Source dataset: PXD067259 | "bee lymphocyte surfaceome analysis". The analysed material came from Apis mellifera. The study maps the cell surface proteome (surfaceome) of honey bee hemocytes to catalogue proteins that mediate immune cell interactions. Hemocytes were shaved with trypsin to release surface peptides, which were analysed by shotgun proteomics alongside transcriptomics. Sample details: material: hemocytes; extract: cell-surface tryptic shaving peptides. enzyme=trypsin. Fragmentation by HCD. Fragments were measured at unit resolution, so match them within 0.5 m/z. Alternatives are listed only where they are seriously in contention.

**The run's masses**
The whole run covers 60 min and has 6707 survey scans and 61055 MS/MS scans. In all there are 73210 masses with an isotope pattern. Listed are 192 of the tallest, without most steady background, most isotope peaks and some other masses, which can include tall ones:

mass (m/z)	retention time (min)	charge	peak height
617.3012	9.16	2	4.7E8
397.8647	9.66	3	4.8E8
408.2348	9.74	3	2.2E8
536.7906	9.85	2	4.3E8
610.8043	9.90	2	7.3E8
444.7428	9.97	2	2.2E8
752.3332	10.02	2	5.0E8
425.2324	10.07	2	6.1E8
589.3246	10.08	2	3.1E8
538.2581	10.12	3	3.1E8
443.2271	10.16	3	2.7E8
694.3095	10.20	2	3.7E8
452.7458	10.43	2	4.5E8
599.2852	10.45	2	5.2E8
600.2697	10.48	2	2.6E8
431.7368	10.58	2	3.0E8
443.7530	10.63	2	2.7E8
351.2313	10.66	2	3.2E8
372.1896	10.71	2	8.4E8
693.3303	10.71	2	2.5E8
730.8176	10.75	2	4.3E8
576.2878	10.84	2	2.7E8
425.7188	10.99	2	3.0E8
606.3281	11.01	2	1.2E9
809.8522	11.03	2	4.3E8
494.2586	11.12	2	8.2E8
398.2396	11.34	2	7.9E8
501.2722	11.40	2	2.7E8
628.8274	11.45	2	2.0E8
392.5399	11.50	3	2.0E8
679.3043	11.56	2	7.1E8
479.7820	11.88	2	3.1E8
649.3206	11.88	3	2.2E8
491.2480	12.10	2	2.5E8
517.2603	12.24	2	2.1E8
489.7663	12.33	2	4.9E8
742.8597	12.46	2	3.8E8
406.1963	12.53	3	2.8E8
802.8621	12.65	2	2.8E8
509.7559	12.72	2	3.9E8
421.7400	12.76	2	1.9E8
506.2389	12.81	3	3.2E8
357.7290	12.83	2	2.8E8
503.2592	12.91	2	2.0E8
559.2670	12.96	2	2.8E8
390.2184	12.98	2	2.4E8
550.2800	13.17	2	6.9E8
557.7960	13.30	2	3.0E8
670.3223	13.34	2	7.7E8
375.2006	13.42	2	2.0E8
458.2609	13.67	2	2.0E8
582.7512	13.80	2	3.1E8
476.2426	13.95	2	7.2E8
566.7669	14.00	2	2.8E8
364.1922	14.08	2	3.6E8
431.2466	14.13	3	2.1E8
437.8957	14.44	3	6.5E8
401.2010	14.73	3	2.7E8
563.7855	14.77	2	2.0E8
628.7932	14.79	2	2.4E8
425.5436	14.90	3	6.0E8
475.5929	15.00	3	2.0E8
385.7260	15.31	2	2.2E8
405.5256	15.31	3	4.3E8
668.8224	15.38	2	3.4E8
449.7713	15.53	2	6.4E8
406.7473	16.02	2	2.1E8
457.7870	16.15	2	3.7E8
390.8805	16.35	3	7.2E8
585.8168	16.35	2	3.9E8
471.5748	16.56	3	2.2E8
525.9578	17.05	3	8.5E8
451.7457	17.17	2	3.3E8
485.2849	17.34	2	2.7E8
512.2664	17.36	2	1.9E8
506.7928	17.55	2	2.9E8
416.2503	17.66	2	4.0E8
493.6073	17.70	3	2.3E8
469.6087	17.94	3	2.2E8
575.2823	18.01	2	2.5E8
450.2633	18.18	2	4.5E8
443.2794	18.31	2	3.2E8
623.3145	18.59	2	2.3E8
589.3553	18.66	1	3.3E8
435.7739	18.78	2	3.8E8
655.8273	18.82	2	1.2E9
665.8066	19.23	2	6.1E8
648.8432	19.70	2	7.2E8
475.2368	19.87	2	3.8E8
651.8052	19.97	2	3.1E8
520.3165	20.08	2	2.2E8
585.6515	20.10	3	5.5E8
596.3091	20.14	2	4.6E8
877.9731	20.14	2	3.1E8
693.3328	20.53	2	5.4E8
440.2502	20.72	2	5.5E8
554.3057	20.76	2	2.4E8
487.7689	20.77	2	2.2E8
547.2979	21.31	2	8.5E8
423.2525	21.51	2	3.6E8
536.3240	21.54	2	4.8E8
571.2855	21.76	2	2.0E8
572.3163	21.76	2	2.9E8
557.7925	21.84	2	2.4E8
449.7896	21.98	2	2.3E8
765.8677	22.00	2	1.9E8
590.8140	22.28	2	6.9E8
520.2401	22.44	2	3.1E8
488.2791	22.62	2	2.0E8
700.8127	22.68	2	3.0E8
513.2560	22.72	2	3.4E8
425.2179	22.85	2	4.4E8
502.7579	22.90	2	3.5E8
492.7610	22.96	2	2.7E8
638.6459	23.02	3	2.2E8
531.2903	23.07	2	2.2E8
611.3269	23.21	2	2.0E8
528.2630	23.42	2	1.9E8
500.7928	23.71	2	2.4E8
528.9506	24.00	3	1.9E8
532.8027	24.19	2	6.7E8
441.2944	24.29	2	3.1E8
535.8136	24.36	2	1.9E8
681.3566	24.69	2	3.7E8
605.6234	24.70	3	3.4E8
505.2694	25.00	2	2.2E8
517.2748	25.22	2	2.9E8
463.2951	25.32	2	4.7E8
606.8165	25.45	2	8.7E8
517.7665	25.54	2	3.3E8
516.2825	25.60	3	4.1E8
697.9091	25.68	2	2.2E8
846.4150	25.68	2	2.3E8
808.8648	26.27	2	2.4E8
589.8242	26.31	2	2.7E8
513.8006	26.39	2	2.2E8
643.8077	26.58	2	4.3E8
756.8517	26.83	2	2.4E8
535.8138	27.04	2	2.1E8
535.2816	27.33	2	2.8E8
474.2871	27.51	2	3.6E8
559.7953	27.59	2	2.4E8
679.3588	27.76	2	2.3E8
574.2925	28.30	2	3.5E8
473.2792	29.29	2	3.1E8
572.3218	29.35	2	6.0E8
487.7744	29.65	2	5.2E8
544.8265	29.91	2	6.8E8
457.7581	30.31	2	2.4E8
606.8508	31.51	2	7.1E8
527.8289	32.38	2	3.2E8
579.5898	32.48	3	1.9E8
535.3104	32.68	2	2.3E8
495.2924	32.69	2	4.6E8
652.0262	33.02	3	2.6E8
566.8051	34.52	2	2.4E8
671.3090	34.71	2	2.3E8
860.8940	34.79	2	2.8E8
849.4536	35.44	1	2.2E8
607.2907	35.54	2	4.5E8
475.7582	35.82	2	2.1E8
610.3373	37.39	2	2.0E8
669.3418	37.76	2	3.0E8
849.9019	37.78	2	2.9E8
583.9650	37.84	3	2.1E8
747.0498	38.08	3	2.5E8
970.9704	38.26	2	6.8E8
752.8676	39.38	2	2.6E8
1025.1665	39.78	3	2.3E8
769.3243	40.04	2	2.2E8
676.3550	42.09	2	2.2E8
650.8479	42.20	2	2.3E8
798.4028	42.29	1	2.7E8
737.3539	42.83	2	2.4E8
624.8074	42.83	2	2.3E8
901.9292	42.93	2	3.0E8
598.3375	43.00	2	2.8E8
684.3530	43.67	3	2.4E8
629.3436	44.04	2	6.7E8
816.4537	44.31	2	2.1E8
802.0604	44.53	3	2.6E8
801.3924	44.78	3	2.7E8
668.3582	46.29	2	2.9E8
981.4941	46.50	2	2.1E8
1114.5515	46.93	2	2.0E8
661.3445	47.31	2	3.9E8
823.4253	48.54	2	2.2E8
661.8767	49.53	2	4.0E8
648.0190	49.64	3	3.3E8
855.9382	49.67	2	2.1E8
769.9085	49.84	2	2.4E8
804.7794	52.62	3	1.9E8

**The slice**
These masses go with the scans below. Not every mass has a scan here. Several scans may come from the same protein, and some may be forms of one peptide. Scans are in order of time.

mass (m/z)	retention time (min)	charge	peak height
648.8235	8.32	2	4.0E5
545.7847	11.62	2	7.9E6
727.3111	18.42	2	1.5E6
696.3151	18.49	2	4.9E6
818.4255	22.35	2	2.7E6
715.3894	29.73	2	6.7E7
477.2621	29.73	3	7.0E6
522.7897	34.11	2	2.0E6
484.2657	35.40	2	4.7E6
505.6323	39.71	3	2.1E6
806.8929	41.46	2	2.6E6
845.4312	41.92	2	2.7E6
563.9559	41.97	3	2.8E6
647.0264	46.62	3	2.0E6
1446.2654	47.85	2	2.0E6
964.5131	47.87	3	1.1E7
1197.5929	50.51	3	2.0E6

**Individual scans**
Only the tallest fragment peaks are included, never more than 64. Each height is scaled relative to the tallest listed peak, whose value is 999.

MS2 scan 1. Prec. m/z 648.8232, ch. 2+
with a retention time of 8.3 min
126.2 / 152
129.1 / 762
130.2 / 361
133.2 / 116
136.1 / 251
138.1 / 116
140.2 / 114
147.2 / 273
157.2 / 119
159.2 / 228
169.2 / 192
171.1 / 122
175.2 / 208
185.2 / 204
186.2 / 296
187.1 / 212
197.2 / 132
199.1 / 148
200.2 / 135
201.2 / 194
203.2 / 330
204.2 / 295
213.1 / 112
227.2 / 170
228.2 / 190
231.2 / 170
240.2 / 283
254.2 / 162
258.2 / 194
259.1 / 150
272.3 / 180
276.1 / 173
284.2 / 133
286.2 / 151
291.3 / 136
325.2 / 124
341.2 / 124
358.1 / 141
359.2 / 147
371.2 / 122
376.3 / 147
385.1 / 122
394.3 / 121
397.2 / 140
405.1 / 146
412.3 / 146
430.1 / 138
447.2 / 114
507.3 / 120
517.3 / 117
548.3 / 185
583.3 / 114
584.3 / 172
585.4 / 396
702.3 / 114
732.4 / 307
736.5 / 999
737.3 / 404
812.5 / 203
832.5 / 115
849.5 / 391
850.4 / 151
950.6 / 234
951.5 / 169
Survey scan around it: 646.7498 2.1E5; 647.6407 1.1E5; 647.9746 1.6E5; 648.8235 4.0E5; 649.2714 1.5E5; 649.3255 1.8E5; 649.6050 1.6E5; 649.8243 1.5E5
Matched peaks: 157.2 [y1-18], 159.2 [b2], 175.2 [y1], 228.2 [b3-18], 325.2 [y6^2], 376.3 [y3], 447.2 [y4], 548.3 [y5], 736.5 [y7], 737.3 [y7 13C], 832.5 [b9-18 or y8-17], 849.5 [y8], 850.4 [y8 13C], 950.6 [y9], 951.5 [y9 13C]
Assignment: ASSTTISTTASNR, very likely, 90%

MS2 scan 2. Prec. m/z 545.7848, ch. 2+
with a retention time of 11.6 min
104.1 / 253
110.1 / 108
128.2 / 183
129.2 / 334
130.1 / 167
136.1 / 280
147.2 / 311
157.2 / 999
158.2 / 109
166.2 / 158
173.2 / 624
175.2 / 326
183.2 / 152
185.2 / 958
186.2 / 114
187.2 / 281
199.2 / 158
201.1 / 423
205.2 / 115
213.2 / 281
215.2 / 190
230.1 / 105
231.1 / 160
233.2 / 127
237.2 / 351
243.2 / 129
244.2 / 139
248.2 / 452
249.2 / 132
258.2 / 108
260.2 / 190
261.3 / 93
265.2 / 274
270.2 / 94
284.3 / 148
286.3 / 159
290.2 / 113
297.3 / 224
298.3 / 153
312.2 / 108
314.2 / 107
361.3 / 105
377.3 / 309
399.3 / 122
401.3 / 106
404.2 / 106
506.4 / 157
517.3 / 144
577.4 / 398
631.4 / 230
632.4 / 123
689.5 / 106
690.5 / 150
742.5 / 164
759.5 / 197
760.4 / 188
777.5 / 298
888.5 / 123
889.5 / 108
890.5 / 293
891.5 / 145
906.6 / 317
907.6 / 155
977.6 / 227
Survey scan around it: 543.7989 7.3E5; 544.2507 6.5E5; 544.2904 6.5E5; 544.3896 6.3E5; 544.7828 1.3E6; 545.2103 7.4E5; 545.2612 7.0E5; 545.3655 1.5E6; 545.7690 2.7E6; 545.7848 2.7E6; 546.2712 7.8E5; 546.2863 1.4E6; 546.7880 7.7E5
Matched peaks: 129.2 [y1-18], 147.2 [y1], 157.2 [a2], 185.2 [b2], 258.2 [y2-18], 286.3 [a3], 314.2 [b3], 377.3 [y3], 401.3 [b4], 506.4 [y4], 577.4 [y5], 690.5 [y6], 777.5 [y7], 888.5 [y8-18], 906.6 [y8], 907.6 [y8 13C], 977.6 [y9]
Assignment: LAESLAETEK, near certain, 98%
Protein: Fibrous sheath CABYR-binding protein-like (LOC113218723, A0A7M7L314)

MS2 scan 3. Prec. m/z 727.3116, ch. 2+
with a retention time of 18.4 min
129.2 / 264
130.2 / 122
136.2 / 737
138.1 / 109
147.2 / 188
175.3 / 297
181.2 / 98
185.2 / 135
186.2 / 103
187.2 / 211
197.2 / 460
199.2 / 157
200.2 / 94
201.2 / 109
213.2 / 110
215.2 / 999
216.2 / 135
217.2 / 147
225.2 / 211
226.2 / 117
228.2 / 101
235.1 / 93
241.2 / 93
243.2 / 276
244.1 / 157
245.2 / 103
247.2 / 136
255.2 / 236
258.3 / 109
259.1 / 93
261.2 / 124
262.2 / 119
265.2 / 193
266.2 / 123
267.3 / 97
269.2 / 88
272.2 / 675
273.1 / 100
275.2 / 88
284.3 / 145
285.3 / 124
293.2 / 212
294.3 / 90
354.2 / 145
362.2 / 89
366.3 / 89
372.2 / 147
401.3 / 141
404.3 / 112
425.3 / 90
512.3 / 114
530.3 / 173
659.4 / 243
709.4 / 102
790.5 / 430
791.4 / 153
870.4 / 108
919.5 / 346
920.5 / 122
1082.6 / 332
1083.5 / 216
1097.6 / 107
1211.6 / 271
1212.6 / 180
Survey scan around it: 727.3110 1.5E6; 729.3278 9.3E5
Matched peaks: 136.2 [immonium Y], 175.3 [y1], 215.2 [a2], 225.2 [b2-18], 243.2 [b2], 255.2 [y2-17], 272.2 [y2], 354.2 [b3-18], 372.2 [b3], 401.3 [y3], 512.3 [y4-18], 530.3 [y4], 659.4 [y5], 790.5 [y6], 791.4 [y6 13C], 919.5 [y7], 920.5 [y7 13C], 1082.6 [y8], 1083.5 [y8 13C], 1211.6 [y9], 1212.6 [y9 13C]
Assignment: EIEYEMEEEPR, near certain, 99%
Protein: Protein MAK16 homolog (551383, A0A7M7TFU2)

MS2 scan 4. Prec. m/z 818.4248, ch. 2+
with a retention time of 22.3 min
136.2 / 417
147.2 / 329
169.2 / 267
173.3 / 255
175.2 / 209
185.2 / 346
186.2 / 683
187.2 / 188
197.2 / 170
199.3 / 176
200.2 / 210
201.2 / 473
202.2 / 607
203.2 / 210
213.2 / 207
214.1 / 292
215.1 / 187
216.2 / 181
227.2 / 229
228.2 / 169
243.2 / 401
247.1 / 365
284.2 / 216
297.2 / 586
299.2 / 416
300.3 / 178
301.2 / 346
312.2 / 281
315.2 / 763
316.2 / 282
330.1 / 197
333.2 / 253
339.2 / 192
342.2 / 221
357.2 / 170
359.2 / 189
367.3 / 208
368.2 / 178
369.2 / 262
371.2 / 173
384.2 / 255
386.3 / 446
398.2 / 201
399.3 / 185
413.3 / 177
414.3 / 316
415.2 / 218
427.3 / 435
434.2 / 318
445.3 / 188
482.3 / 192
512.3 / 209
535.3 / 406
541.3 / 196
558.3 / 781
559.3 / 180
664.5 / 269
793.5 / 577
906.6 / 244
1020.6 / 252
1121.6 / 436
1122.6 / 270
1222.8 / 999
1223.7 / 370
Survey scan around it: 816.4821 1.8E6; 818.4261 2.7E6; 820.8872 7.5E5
Matched peaks: 147.2 [y1], 173.3 [a2], 201.2 [b2], 297.2 [b3-18], 315.2 [b3], 333.2 [y3], 386.3 [a4], 414.3 [b4], 434.2 [y4], 535.3 [y5], 664.5 [y6], 793.5 [y7], 906.6 [y8], 1020.6 [y9], 1121.6 [y10], 1122.6 [y10 13C], 1222.8 [y11], 1223.7 [y11 13C]
Assignment: ISNVTTNIEETTSVK, near certain, 99%
Protein: Chromodomain-helicase-DNA-binding protein 7 isoform X1 (LOC726524, A0A7M7MS59)

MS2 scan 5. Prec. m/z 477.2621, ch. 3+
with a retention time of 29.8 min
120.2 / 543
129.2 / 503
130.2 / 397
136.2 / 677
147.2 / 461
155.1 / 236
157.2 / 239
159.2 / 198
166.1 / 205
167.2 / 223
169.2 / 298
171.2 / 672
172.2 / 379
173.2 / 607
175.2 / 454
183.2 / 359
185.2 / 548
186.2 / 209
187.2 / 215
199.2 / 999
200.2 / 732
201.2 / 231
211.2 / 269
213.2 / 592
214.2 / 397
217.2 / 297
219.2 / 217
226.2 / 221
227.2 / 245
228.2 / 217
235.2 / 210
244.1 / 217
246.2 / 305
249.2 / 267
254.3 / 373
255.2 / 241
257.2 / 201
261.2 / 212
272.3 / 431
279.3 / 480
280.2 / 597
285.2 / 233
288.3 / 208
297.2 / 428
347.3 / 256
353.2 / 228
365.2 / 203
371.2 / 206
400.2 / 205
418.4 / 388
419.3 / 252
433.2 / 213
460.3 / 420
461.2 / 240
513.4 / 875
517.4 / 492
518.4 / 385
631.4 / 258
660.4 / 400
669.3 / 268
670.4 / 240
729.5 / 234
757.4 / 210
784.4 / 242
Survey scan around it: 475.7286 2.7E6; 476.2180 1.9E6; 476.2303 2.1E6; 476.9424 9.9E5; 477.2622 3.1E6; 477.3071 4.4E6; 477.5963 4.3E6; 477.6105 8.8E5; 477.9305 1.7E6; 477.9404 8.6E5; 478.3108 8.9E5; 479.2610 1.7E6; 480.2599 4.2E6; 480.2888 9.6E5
Matched peaks: 129.2 [y1-18], 147.2 [y1], 183.2 [a2], 211.2 [b2], 246.2 [y2], 254.3 [a3], 347.3 [y3], 353.2 [b4], 418.4 [y4], 517.4 [y5], 669.3 [b8]
Assignment: LPAAGSGDMIVATVK, very likely, 90%
Protein: Large ribosomal subunit protein uL14 (409294, A0A7M7R5P7)

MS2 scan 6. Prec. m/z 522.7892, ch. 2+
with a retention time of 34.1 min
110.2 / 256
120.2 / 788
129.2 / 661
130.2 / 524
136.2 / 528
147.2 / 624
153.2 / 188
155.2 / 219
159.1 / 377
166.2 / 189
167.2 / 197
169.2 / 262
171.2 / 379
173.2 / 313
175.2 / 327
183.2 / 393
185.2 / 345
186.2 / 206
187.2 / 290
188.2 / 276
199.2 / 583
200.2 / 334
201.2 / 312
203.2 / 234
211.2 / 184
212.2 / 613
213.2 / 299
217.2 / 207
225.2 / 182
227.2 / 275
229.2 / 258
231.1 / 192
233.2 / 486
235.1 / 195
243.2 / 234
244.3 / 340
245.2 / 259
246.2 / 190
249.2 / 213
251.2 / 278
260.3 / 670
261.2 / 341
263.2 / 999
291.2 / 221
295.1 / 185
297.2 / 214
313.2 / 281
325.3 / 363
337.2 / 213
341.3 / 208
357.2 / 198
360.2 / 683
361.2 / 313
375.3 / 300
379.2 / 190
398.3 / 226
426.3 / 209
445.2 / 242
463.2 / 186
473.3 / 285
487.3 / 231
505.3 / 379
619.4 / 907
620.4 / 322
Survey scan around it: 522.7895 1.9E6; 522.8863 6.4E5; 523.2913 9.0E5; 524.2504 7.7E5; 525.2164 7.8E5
Matched peaks: 120.2 [immonium F], 129.2 [y1-18], 147.2 [y1], 171.2 [a2], 199.2 [b2], 243.2 [y2-17], 260.3 [y2], 295.1 [b3-18], 313.2 [b3], 375.3 [y3], 426.3 [b4], 619.4 [y5], 620.4 [y5 13C]
Assignment: TPNIPFDLK, very likely, 95%
Protein: Chromodomain-helicase-DNA-binding protein 7 isoform X1 (LOC726524, A0A7M7MS59)

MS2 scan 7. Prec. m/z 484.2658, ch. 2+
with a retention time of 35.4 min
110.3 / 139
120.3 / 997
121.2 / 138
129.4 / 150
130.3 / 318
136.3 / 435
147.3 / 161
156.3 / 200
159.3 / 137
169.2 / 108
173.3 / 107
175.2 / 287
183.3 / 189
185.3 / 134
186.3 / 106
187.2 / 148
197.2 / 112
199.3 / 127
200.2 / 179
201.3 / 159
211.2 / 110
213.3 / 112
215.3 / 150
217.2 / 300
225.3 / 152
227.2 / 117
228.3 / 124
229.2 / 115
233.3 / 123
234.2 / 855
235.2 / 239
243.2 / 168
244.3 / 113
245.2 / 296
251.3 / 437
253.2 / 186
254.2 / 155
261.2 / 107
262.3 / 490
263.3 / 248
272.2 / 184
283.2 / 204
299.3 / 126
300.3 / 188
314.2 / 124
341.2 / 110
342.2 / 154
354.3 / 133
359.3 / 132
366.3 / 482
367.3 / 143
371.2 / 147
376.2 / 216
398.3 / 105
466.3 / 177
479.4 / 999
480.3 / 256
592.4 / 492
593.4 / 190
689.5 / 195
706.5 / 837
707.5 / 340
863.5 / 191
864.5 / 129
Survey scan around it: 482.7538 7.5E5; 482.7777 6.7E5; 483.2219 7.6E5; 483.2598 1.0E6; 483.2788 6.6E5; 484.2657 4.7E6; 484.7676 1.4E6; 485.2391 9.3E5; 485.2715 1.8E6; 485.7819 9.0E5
Matched peaks: 120.3 [immonium F], 147.3 [y1], 234.2 [a2], 245.2 [b2-17 or y2-17], 262.3 [y2], 593.4 [y5 or b5], 689.5 [b6-17 or y6-17], 706.5 [y6], 707.5 [y6 13C]
Assignment: NFIAFLDK, likely, 75%
Protein: Exocyst complex component 1 (LOC413524, A0A7M7RAS2), if the peptide is right

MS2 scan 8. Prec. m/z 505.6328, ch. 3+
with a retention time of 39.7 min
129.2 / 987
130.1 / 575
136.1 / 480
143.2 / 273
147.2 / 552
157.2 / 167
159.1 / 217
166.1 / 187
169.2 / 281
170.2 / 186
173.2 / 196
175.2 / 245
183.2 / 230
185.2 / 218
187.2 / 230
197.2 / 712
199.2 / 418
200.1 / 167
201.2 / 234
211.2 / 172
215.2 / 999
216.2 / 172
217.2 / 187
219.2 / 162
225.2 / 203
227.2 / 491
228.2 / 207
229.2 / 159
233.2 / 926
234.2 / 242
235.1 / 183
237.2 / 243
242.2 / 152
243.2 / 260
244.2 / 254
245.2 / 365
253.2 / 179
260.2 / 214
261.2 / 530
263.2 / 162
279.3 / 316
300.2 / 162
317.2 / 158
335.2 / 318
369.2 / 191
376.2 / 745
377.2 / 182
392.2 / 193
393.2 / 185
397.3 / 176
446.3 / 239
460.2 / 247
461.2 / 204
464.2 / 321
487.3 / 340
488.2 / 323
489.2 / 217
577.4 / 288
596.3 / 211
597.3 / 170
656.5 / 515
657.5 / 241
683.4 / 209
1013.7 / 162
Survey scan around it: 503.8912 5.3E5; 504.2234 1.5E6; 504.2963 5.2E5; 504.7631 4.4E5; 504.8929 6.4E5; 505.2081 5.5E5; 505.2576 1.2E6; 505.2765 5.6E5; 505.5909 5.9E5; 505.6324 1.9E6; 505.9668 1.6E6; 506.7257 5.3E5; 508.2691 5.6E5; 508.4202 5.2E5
Matched peaks: 129.2 [y1-18], 136.1 [immonium Y], 147.2 [y1], 187.2 [y3^2], 215.2 [a2], 225.2 [b2-18], 242.2 [y2-18], 243.2 [b2], 260.2 [y2], 300.2 [y8^3], 460.2 [y4], 656.5 [y6], 657.5 [y6 13C]
Assignment: EIPYDIKPVSLIK, very likely, 90%
Protein: Probable maleylacetoacetate isomerase 2 (411088, A0A7M7IFE2)

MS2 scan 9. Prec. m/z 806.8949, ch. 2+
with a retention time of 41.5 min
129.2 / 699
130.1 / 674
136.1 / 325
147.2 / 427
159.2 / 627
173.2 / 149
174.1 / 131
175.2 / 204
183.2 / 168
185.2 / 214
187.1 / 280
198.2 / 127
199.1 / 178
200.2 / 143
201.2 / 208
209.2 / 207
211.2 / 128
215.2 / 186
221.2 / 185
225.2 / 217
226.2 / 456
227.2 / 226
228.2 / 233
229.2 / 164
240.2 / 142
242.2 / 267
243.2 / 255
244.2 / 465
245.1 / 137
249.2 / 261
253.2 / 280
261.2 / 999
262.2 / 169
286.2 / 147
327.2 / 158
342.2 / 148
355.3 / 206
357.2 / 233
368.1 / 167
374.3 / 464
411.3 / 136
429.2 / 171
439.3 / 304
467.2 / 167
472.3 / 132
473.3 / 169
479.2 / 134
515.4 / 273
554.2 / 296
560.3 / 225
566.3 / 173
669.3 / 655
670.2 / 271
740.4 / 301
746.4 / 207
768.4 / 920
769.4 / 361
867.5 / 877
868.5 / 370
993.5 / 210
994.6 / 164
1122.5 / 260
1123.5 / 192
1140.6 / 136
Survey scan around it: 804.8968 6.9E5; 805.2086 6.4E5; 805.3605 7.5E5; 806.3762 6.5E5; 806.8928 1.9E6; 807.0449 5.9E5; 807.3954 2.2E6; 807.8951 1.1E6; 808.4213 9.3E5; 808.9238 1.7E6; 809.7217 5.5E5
Matched peaks: 129.2 [y1-18], 147.2 [y1], 159.2 [immonium W], 174.1 [b1], 244.2 [y2-17], 261.2 [y2], 357.2 [y3-17], 374.3 [y3], 411.3 [a3], 439.3 [b3], 473.3 [y4], 554.2 [b4], 560.3 [y5], 669.3 [b5], 670.2 [b5 13C], 746.4 [y6], 768.4 [b6], 769.4 [b6 13C], 867.5 [b7], 868.5 [b7 13C], 1122.5 [b9-18], 1140.6 [b9]
Assignment: (+42.01)-MQHDDVVWSVINK, near certain, 99%
Protein: Protein MAK16 homolog (551383, A0A7M7TFU2)

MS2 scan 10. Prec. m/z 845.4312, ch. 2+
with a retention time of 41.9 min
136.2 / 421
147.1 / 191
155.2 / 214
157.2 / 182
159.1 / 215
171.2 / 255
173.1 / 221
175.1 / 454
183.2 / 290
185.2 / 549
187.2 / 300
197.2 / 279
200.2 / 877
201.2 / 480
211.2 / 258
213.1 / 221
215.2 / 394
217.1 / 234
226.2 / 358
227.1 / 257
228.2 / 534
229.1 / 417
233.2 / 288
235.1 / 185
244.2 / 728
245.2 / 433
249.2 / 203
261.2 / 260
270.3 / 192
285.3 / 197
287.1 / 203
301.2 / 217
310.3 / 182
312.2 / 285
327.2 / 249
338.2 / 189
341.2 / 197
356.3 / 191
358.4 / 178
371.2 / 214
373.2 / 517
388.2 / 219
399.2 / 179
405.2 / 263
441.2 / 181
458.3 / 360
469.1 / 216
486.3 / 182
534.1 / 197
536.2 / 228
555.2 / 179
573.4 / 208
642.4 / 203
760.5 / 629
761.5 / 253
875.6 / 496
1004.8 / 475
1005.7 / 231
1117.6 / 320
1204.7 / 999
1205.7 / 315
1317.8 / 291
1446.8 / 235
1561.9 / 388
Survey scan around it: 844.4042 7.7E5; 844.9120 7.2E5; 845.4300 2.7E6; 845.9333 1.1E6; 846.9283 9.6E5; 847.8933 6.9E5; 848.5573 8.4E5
Matched peaks: 157.2 [y1-18], 175.1 [y1], 226.2 [b2-18], 244.2 [b2], 287.1 [y2-17], 356.3 [b3-17], 373.2 [b3], 388.2 [y3-17], 405.2 [y3], 486.3 [b4], 573.4 [b5], 760.5 [y6], 761.5 [y6 13C], 875.6 [y7], 1004.8 [y8], 1005.7 [y8 13C], 1117.6 [y9], 1204.7 [y10], 1205.7 [y10 13C], 1317.8 [y11], 1446.8 [y12], 1561.9 [y13]
Assignment: KDEISLEDLIETER, near certain, 99%
Protein: Zinc finger CCCH domain-containing protein 15 (409311, A0A7M7H560)

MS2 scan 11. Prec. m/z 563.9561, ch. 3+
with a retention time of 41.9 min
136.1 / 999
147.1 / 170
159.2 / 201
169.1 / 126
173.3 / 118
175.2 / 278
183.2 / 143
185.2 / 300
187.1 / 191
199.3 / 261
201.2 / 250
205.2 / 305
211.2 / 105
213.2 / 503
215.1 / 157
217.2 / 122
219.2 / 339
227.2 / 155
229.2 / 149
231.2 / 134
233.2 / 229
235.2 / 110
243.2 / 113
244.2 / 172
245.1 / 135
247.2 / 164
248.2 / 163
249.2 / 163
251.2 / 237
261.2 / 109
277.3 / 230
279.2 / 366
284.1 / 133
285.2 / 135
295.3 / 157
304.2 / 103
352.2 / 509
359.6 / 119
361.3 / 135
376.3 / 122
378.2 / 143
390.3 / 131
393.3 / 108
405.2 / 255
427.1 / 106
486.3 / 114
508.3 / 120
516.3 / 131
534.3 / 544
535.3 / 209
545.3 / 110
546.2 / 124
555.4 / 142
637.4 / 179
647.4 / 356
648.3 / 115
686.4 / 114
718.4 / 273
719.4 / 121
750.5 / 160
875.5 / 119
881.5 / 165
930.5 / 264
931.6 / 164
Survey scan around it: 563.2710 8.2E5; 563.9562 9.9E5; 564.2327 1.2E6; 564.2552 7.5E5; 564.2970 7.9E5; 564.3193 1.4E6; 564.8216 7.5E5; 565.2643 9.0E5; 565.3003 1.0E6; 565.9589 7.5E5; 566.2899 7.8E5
The same neutral mass as scan 10, in a different charge state and at about the same time. Shared peaks include scan 10's b2, b4, y1, y3 and y7.
Matched peaks: 175.2 [y1], 187.1 [b3^2], 227.2 [b2-17], 244.2 [b2], 304.2 [y2], 405.2 [y3], 486.3 [b4], 516.3 [y4-18], 534.3 [y4], 535.3 [y4 13C], 545.3 [a5], 555.4 [b5-18], 647.4 [y5], 648.3 [y5 13C], 686.4 [b6], 875.5 [y7], 930.5 [b8], 931.6 [b8 13C]
Assignment: KDEISLEDLIETER, near certain, 99%
Protein: Zinc finger CCCH domain-containing protein 15 (409311, A0A7M7H560)

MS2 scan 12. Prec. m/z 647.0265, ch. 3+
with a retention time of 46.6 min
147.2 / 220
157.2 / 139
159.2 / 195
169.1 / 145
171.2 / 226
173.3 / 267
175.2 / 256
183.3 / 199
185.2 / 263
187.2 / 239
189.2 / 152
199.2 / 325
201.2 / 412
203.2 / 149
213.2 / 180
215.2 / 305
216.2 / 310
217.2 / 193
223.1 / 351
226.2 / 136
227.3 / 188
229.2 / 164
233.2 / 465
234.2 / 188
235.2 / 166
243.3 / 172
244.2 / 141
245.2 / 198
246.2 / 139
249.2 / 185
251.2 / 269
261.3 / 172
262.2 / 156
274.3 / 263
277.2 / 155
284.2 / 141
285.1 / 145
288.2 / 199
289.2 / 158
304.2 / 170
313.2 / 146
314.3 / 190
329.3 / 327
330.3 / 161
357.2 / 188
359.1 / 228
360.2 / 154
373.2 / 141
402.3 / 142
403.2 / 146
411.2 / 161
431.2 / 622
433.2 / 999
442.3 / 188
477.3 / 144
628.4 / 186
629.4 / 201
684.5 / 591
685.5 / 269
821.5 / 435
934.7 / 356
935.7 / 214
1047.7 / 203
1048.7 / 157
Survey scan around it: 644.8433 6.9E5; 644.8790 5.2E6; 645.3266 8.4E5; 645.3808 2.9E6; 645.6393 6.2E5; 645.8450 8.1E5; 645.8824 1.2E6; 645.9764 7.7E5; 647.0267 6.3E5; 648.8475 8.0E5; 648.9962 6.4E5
Matched peaks: 157.2 [y1-18], 175.2 [y1], 223.1 [a2], 233.2 [b2-18], 251.2 [b2], 274.3 [y2], 304.2 [b3-18], 403.2 [y3], 433.2 [b4-18], 628.4 [b11^2], 684.5 [y6], 685.5 [y6 13C], 821.5 [y7], 934.7 [y8], 935.7 [y8 13C], 1047.7 [y9], 1048.7 [y9 13C]
Assignment: YSAEISQLIIHPIAEVR, near certain, 99%
Protein: 26S proteasome non-ATPase regulatory subunit 5 (LOC102654919, A0A7M7GJZ4)

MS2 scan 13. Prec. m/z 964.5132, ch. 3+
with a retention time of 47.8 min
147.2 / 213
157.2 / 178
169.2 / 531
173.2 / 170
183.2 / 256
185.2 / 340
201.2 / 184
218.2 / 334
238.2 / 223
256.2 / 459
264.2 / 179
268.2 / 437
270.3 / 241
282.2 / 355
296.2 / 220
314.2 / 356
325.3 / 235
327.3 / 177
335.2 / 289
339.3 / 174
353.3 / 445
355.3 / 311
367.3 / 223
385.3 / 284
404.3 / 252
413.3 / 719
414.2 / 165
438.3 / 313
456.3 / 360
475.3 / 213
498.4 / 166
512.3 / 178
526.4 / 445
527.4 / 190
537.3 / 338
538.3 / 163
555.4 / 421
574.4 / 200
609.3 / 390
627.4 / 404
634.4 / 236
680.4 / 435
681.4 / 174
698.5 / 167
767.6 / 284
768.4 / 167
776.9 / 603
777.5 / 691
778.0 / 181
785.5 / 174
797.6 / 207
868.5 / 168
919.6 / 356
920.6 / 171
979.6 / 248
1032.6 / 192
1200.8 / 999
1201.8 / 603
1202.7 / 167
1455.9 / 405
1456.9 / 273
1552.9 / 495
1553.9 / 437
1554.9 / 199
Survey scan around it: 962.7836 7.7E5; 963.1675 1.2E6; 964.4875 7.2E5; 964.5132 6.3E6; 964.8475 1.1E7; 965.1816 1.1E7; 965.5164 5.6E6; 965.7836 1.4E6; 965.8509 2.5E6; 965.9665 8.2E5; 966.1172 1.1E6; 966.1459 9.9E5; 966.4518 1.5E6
Matched peaks: 147.2 [y1], 173.2 [a2], 183.2 [b2-18], 201.2 [b2], 218.2 [y2], 238.2 [y5^2], 270.3 [b3-18], 367.3 [b4-18], 385.3 [b4], 404.3 [y4], 438.3 [b5-18], 456.3 [b5], 475.3 [y5], 555.4 [b6], 574.4 [y6], 634.4 [b7-18], 767.6 [b16^2], 776.9 [y16^2], 868.5 [b9], 919.6 [y9], 920.6 [y9 13C], 1032.6 [y10], 1200.8 [y12], 1201.8 [y12 13C], 1455.9 [y15], 1456.9 [y15 13C], 1552.9 [y16], 1553.9 [y16 13C]
Assignment: VTSPAVPSEVITASPPSAPAITEDVASVAK, near certain, 99%
Protein: Fibrous sheath CABYR-binding protein-like (LOC113218723, A0A7M7L314)

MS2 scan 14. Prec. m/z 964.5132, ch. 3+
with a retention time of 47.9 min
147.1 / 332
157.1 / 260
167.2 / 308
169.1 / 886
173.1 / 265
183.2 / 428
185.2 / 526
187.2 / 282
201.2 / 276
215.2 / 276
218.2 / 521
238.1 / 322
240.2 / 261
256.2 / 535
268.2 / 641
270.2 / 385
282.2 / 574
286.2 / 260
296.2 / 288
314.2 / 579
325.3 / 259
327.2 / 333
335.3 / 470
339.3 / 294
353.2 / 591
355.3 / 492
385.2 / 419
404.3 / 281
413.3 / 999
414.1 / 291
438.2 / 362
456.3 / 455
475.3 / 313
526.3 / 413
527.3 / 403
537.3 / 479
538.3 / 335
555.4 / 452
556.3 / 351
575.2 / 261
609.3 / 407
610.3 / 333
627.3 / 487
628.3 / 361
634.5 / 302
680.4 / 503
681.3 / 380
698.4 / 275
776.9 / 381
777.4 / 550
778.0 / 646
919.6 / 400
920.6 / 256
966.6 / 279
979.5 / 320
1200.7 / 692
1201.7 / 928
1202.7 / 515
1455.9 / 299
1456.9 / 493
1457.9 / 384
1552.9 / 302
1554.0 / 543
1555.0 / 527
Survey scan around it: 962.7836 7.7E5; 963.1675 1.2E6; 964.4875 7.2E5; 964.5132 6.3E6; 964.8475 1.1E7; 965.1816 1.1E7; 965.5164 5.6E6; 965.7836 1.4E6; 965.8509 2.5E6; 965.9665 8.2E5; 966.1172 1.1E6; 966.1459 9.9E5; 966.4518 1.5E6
Same precursor as scan 13 and at about the same time. Recurring here: that scan's y2, y4, y5, y9, y12, y15, y16 and y16^2.
Matched peaks: 147.1 [y1], 173.1 [a2], 183.2 [b2-18], 201.2 [b2], 218.2 [y2], 385.2 [b4], 404.3 [y4], 456.3 [b5], 475.3 [y5], 555.4 [b6], 634.5 [b7-18], 776.9 [y16^2], 919.6 [y9], 920.6 [y9 13C], 1200.7 [y12], 1455.9 [y15], 1552.9 [y16]
Assignment: VTSPAVPSEVITASPPSAPAITEDVASVAK, very likely, 90%
Protein: Fibrous sheath CABYR-binding protein-like (LOC113218723, A0A7M7L314)

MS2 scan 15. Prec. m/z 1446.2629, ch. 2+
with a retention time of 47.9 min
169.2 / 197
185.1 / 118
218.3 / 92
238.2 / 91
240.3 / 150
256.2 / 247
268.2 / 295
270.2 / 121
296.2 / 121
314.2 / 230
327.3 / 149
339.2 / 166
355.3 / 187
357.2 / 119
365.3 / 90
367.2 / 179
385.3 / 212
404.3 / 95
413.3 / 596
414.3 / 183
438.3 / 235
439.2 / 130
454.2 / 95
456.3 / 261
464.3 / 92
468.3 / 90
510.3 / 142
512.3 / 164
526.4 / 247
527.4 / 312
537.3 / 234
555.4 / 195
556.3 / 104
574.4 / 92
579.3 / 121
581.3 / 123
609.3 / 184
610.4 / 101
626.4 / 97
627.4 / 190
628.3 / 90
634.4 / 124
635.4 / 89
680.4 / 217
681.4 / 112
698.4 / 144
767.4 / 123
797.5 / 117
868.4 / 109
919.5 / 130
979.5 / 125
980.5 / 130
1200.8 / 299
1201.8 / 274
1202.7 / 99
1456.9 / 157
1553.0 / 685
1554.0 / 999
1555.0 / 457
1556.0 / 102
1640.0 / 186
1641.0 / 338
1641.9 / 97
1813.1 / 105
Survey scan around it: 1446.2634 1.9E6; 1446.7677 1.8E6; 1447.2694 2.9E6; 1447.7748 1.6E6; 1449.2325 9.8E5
The same neutral mass as scan 13, at another charge and at about the same time. Shared peaks include scan 13's b6, b9, y2, y4, y6, y9, y12 and y16.
Matched peaks: 218.3 [y2], 270.2 [b3-18], 357.2 [a4], 367.2 [b4-18], 385.3 [b4], 404.3 [y4], 438.3 [b5-18], 456.3 [b5], 527.4 [a6], 537.3 [b6-18], 555.4 [b6], 574.4 [y6], 634.4 [b7-18], 868.4 [b9], 919.5 [y9], 1200.8 [y12], 1201.8 [y12 13C], 1553.0 [y16], 1640.0 [y17]
Assignment: VTSPAVPSEVITASPPSAPAITEDVASVAK, very likely, 90%
Protein: Fibrous sheath CABYR-binding protein-like (LOC113218723, A0A7M7L314)

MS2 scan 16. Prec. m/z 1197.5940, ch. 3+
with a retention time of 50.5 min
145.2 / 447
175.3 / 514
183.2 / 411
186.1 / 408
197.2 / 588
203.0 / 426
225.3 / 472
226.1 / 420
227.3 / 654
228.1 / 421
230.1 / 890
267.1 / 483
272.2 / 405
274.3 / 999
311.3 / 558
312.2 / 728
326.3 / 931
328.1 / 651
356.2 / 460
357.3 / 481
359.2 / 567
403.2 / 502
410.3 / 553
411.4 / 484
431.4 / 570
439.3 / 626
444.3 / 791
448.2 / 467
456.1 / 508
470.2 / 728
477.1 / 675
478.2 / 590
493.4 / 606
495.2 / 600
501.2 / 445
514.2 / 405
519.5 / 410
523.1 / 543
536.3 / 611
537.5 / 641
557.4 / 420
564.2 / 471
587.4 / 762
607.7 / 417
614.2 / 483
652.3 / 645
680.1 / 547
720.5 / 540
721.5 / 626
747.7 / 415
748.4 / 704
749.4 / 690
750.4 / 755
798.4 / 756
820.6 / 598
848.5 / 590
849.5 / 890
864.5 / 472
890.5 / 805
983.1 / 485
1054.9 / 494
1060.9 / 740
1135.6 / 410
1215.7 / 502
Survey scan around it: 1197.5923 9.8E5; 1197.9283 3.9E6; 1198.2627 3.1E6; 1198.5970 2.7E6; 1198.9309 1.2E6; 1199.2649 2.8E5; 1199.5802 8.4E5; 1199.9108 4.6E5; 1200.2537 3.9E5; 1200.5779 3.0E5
Matched peaks: none
Assignment: unassigned

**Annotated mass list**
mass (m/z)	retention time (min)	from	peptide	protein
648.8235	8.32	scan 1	ASSTTISTTASNR	-
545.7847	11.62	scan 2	LAESLAETEK	Fibrous sheath CABYR-binding protein-like (A0A7M7L314)
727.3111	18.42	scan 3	EIEYEMEEEPR	Protein MAK16 homolog (A0A7M7TFU2)
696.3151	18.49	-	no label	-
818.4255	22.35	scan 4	ISNVTTNIEETTSVK	Chromodomain-helicase-DNA-binding protein 7 isoform X1 (A0A7M7MS59)
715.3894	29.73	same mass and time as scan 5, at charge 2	LPAAGSGDMIVATVK	Large ribosomal subunit protein uL14 (A0A7M7R5P7)
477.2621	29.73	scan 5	LPAAGSGDMIVATVK	Large ribosomal subunit protein uL14 (A0A7M7R5P7)
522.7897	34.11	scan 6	TPNIPFDLK	Chromodomain-helicase-DNA-binding protein 7 isoform X1 (A0A7M7MS59)
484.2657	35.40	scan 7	NFIAFLDK (uncertain)	Exocyst complex component 1 (A0A7M7RAS2), if the peptide is right
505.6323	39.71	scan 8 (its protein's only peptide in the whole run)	EIPYDIKPVSLIK	Probable maleylacetoacetate isomerase 2 (A0A7M7IFE2) (rests on one peptide)
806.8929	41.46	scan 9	(+42.01)-MQHDDVVWSVINK	Protein MAK16 homolog (A0A7M7TFU2)
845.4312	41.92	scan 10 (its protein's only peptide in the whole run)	KDEISLEDLIETER	Zinc finger CCCH domain-containing protein 15 (A0A7M7H560) (rests on one peptide)
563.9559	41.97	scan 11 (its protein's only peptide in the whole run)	KDEISLEDLIETER	Zinc finger CCCH domain-containing protein 15 (A0A7M7H560) (rests on one peptide)
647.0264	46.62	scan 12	YSAEISQLIIHPIAEVR	26S proteasome non-ATPase regulatory subunit 5 (A0A7M7GJZ4)
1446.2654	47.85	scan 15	VTSPAVPSEVITASPPSAPAITEDVASVAK	Fibrous sheath CABYR-binding protein-like (A0A7M7L314)
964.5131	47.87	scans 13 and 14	VTSPAVPSEVITASPPSAPAITEDVASVAK	Fibrous sheath CABYR-binding protein-like (A0A7M7L314)
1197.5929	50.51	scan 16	no label	-

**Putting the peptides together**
- Scans 2, 13, 14 and 15: 2 peptides of Fibrous sheath CABYR-binding protein-like (LOC113218723, A0A7M7L314). These scans cover residues 960-969 and 1024-1053 of its 1089 residues.
- Scans 3 and 9: 2 peptides of Protein MAK16 homolog (551383, A0A7M7TFU2). These scans cover residues 1-13 and 315-325 of its 330 residues.
- Scans 4 and 6: 2 peptides of Chromodomain-helicase-DNA-binding protein 7 isoform X1 (LOC726524, A0A7M7MS59). These scans cover residues 3019-3033 and 3335-3343 of its 4292 residues.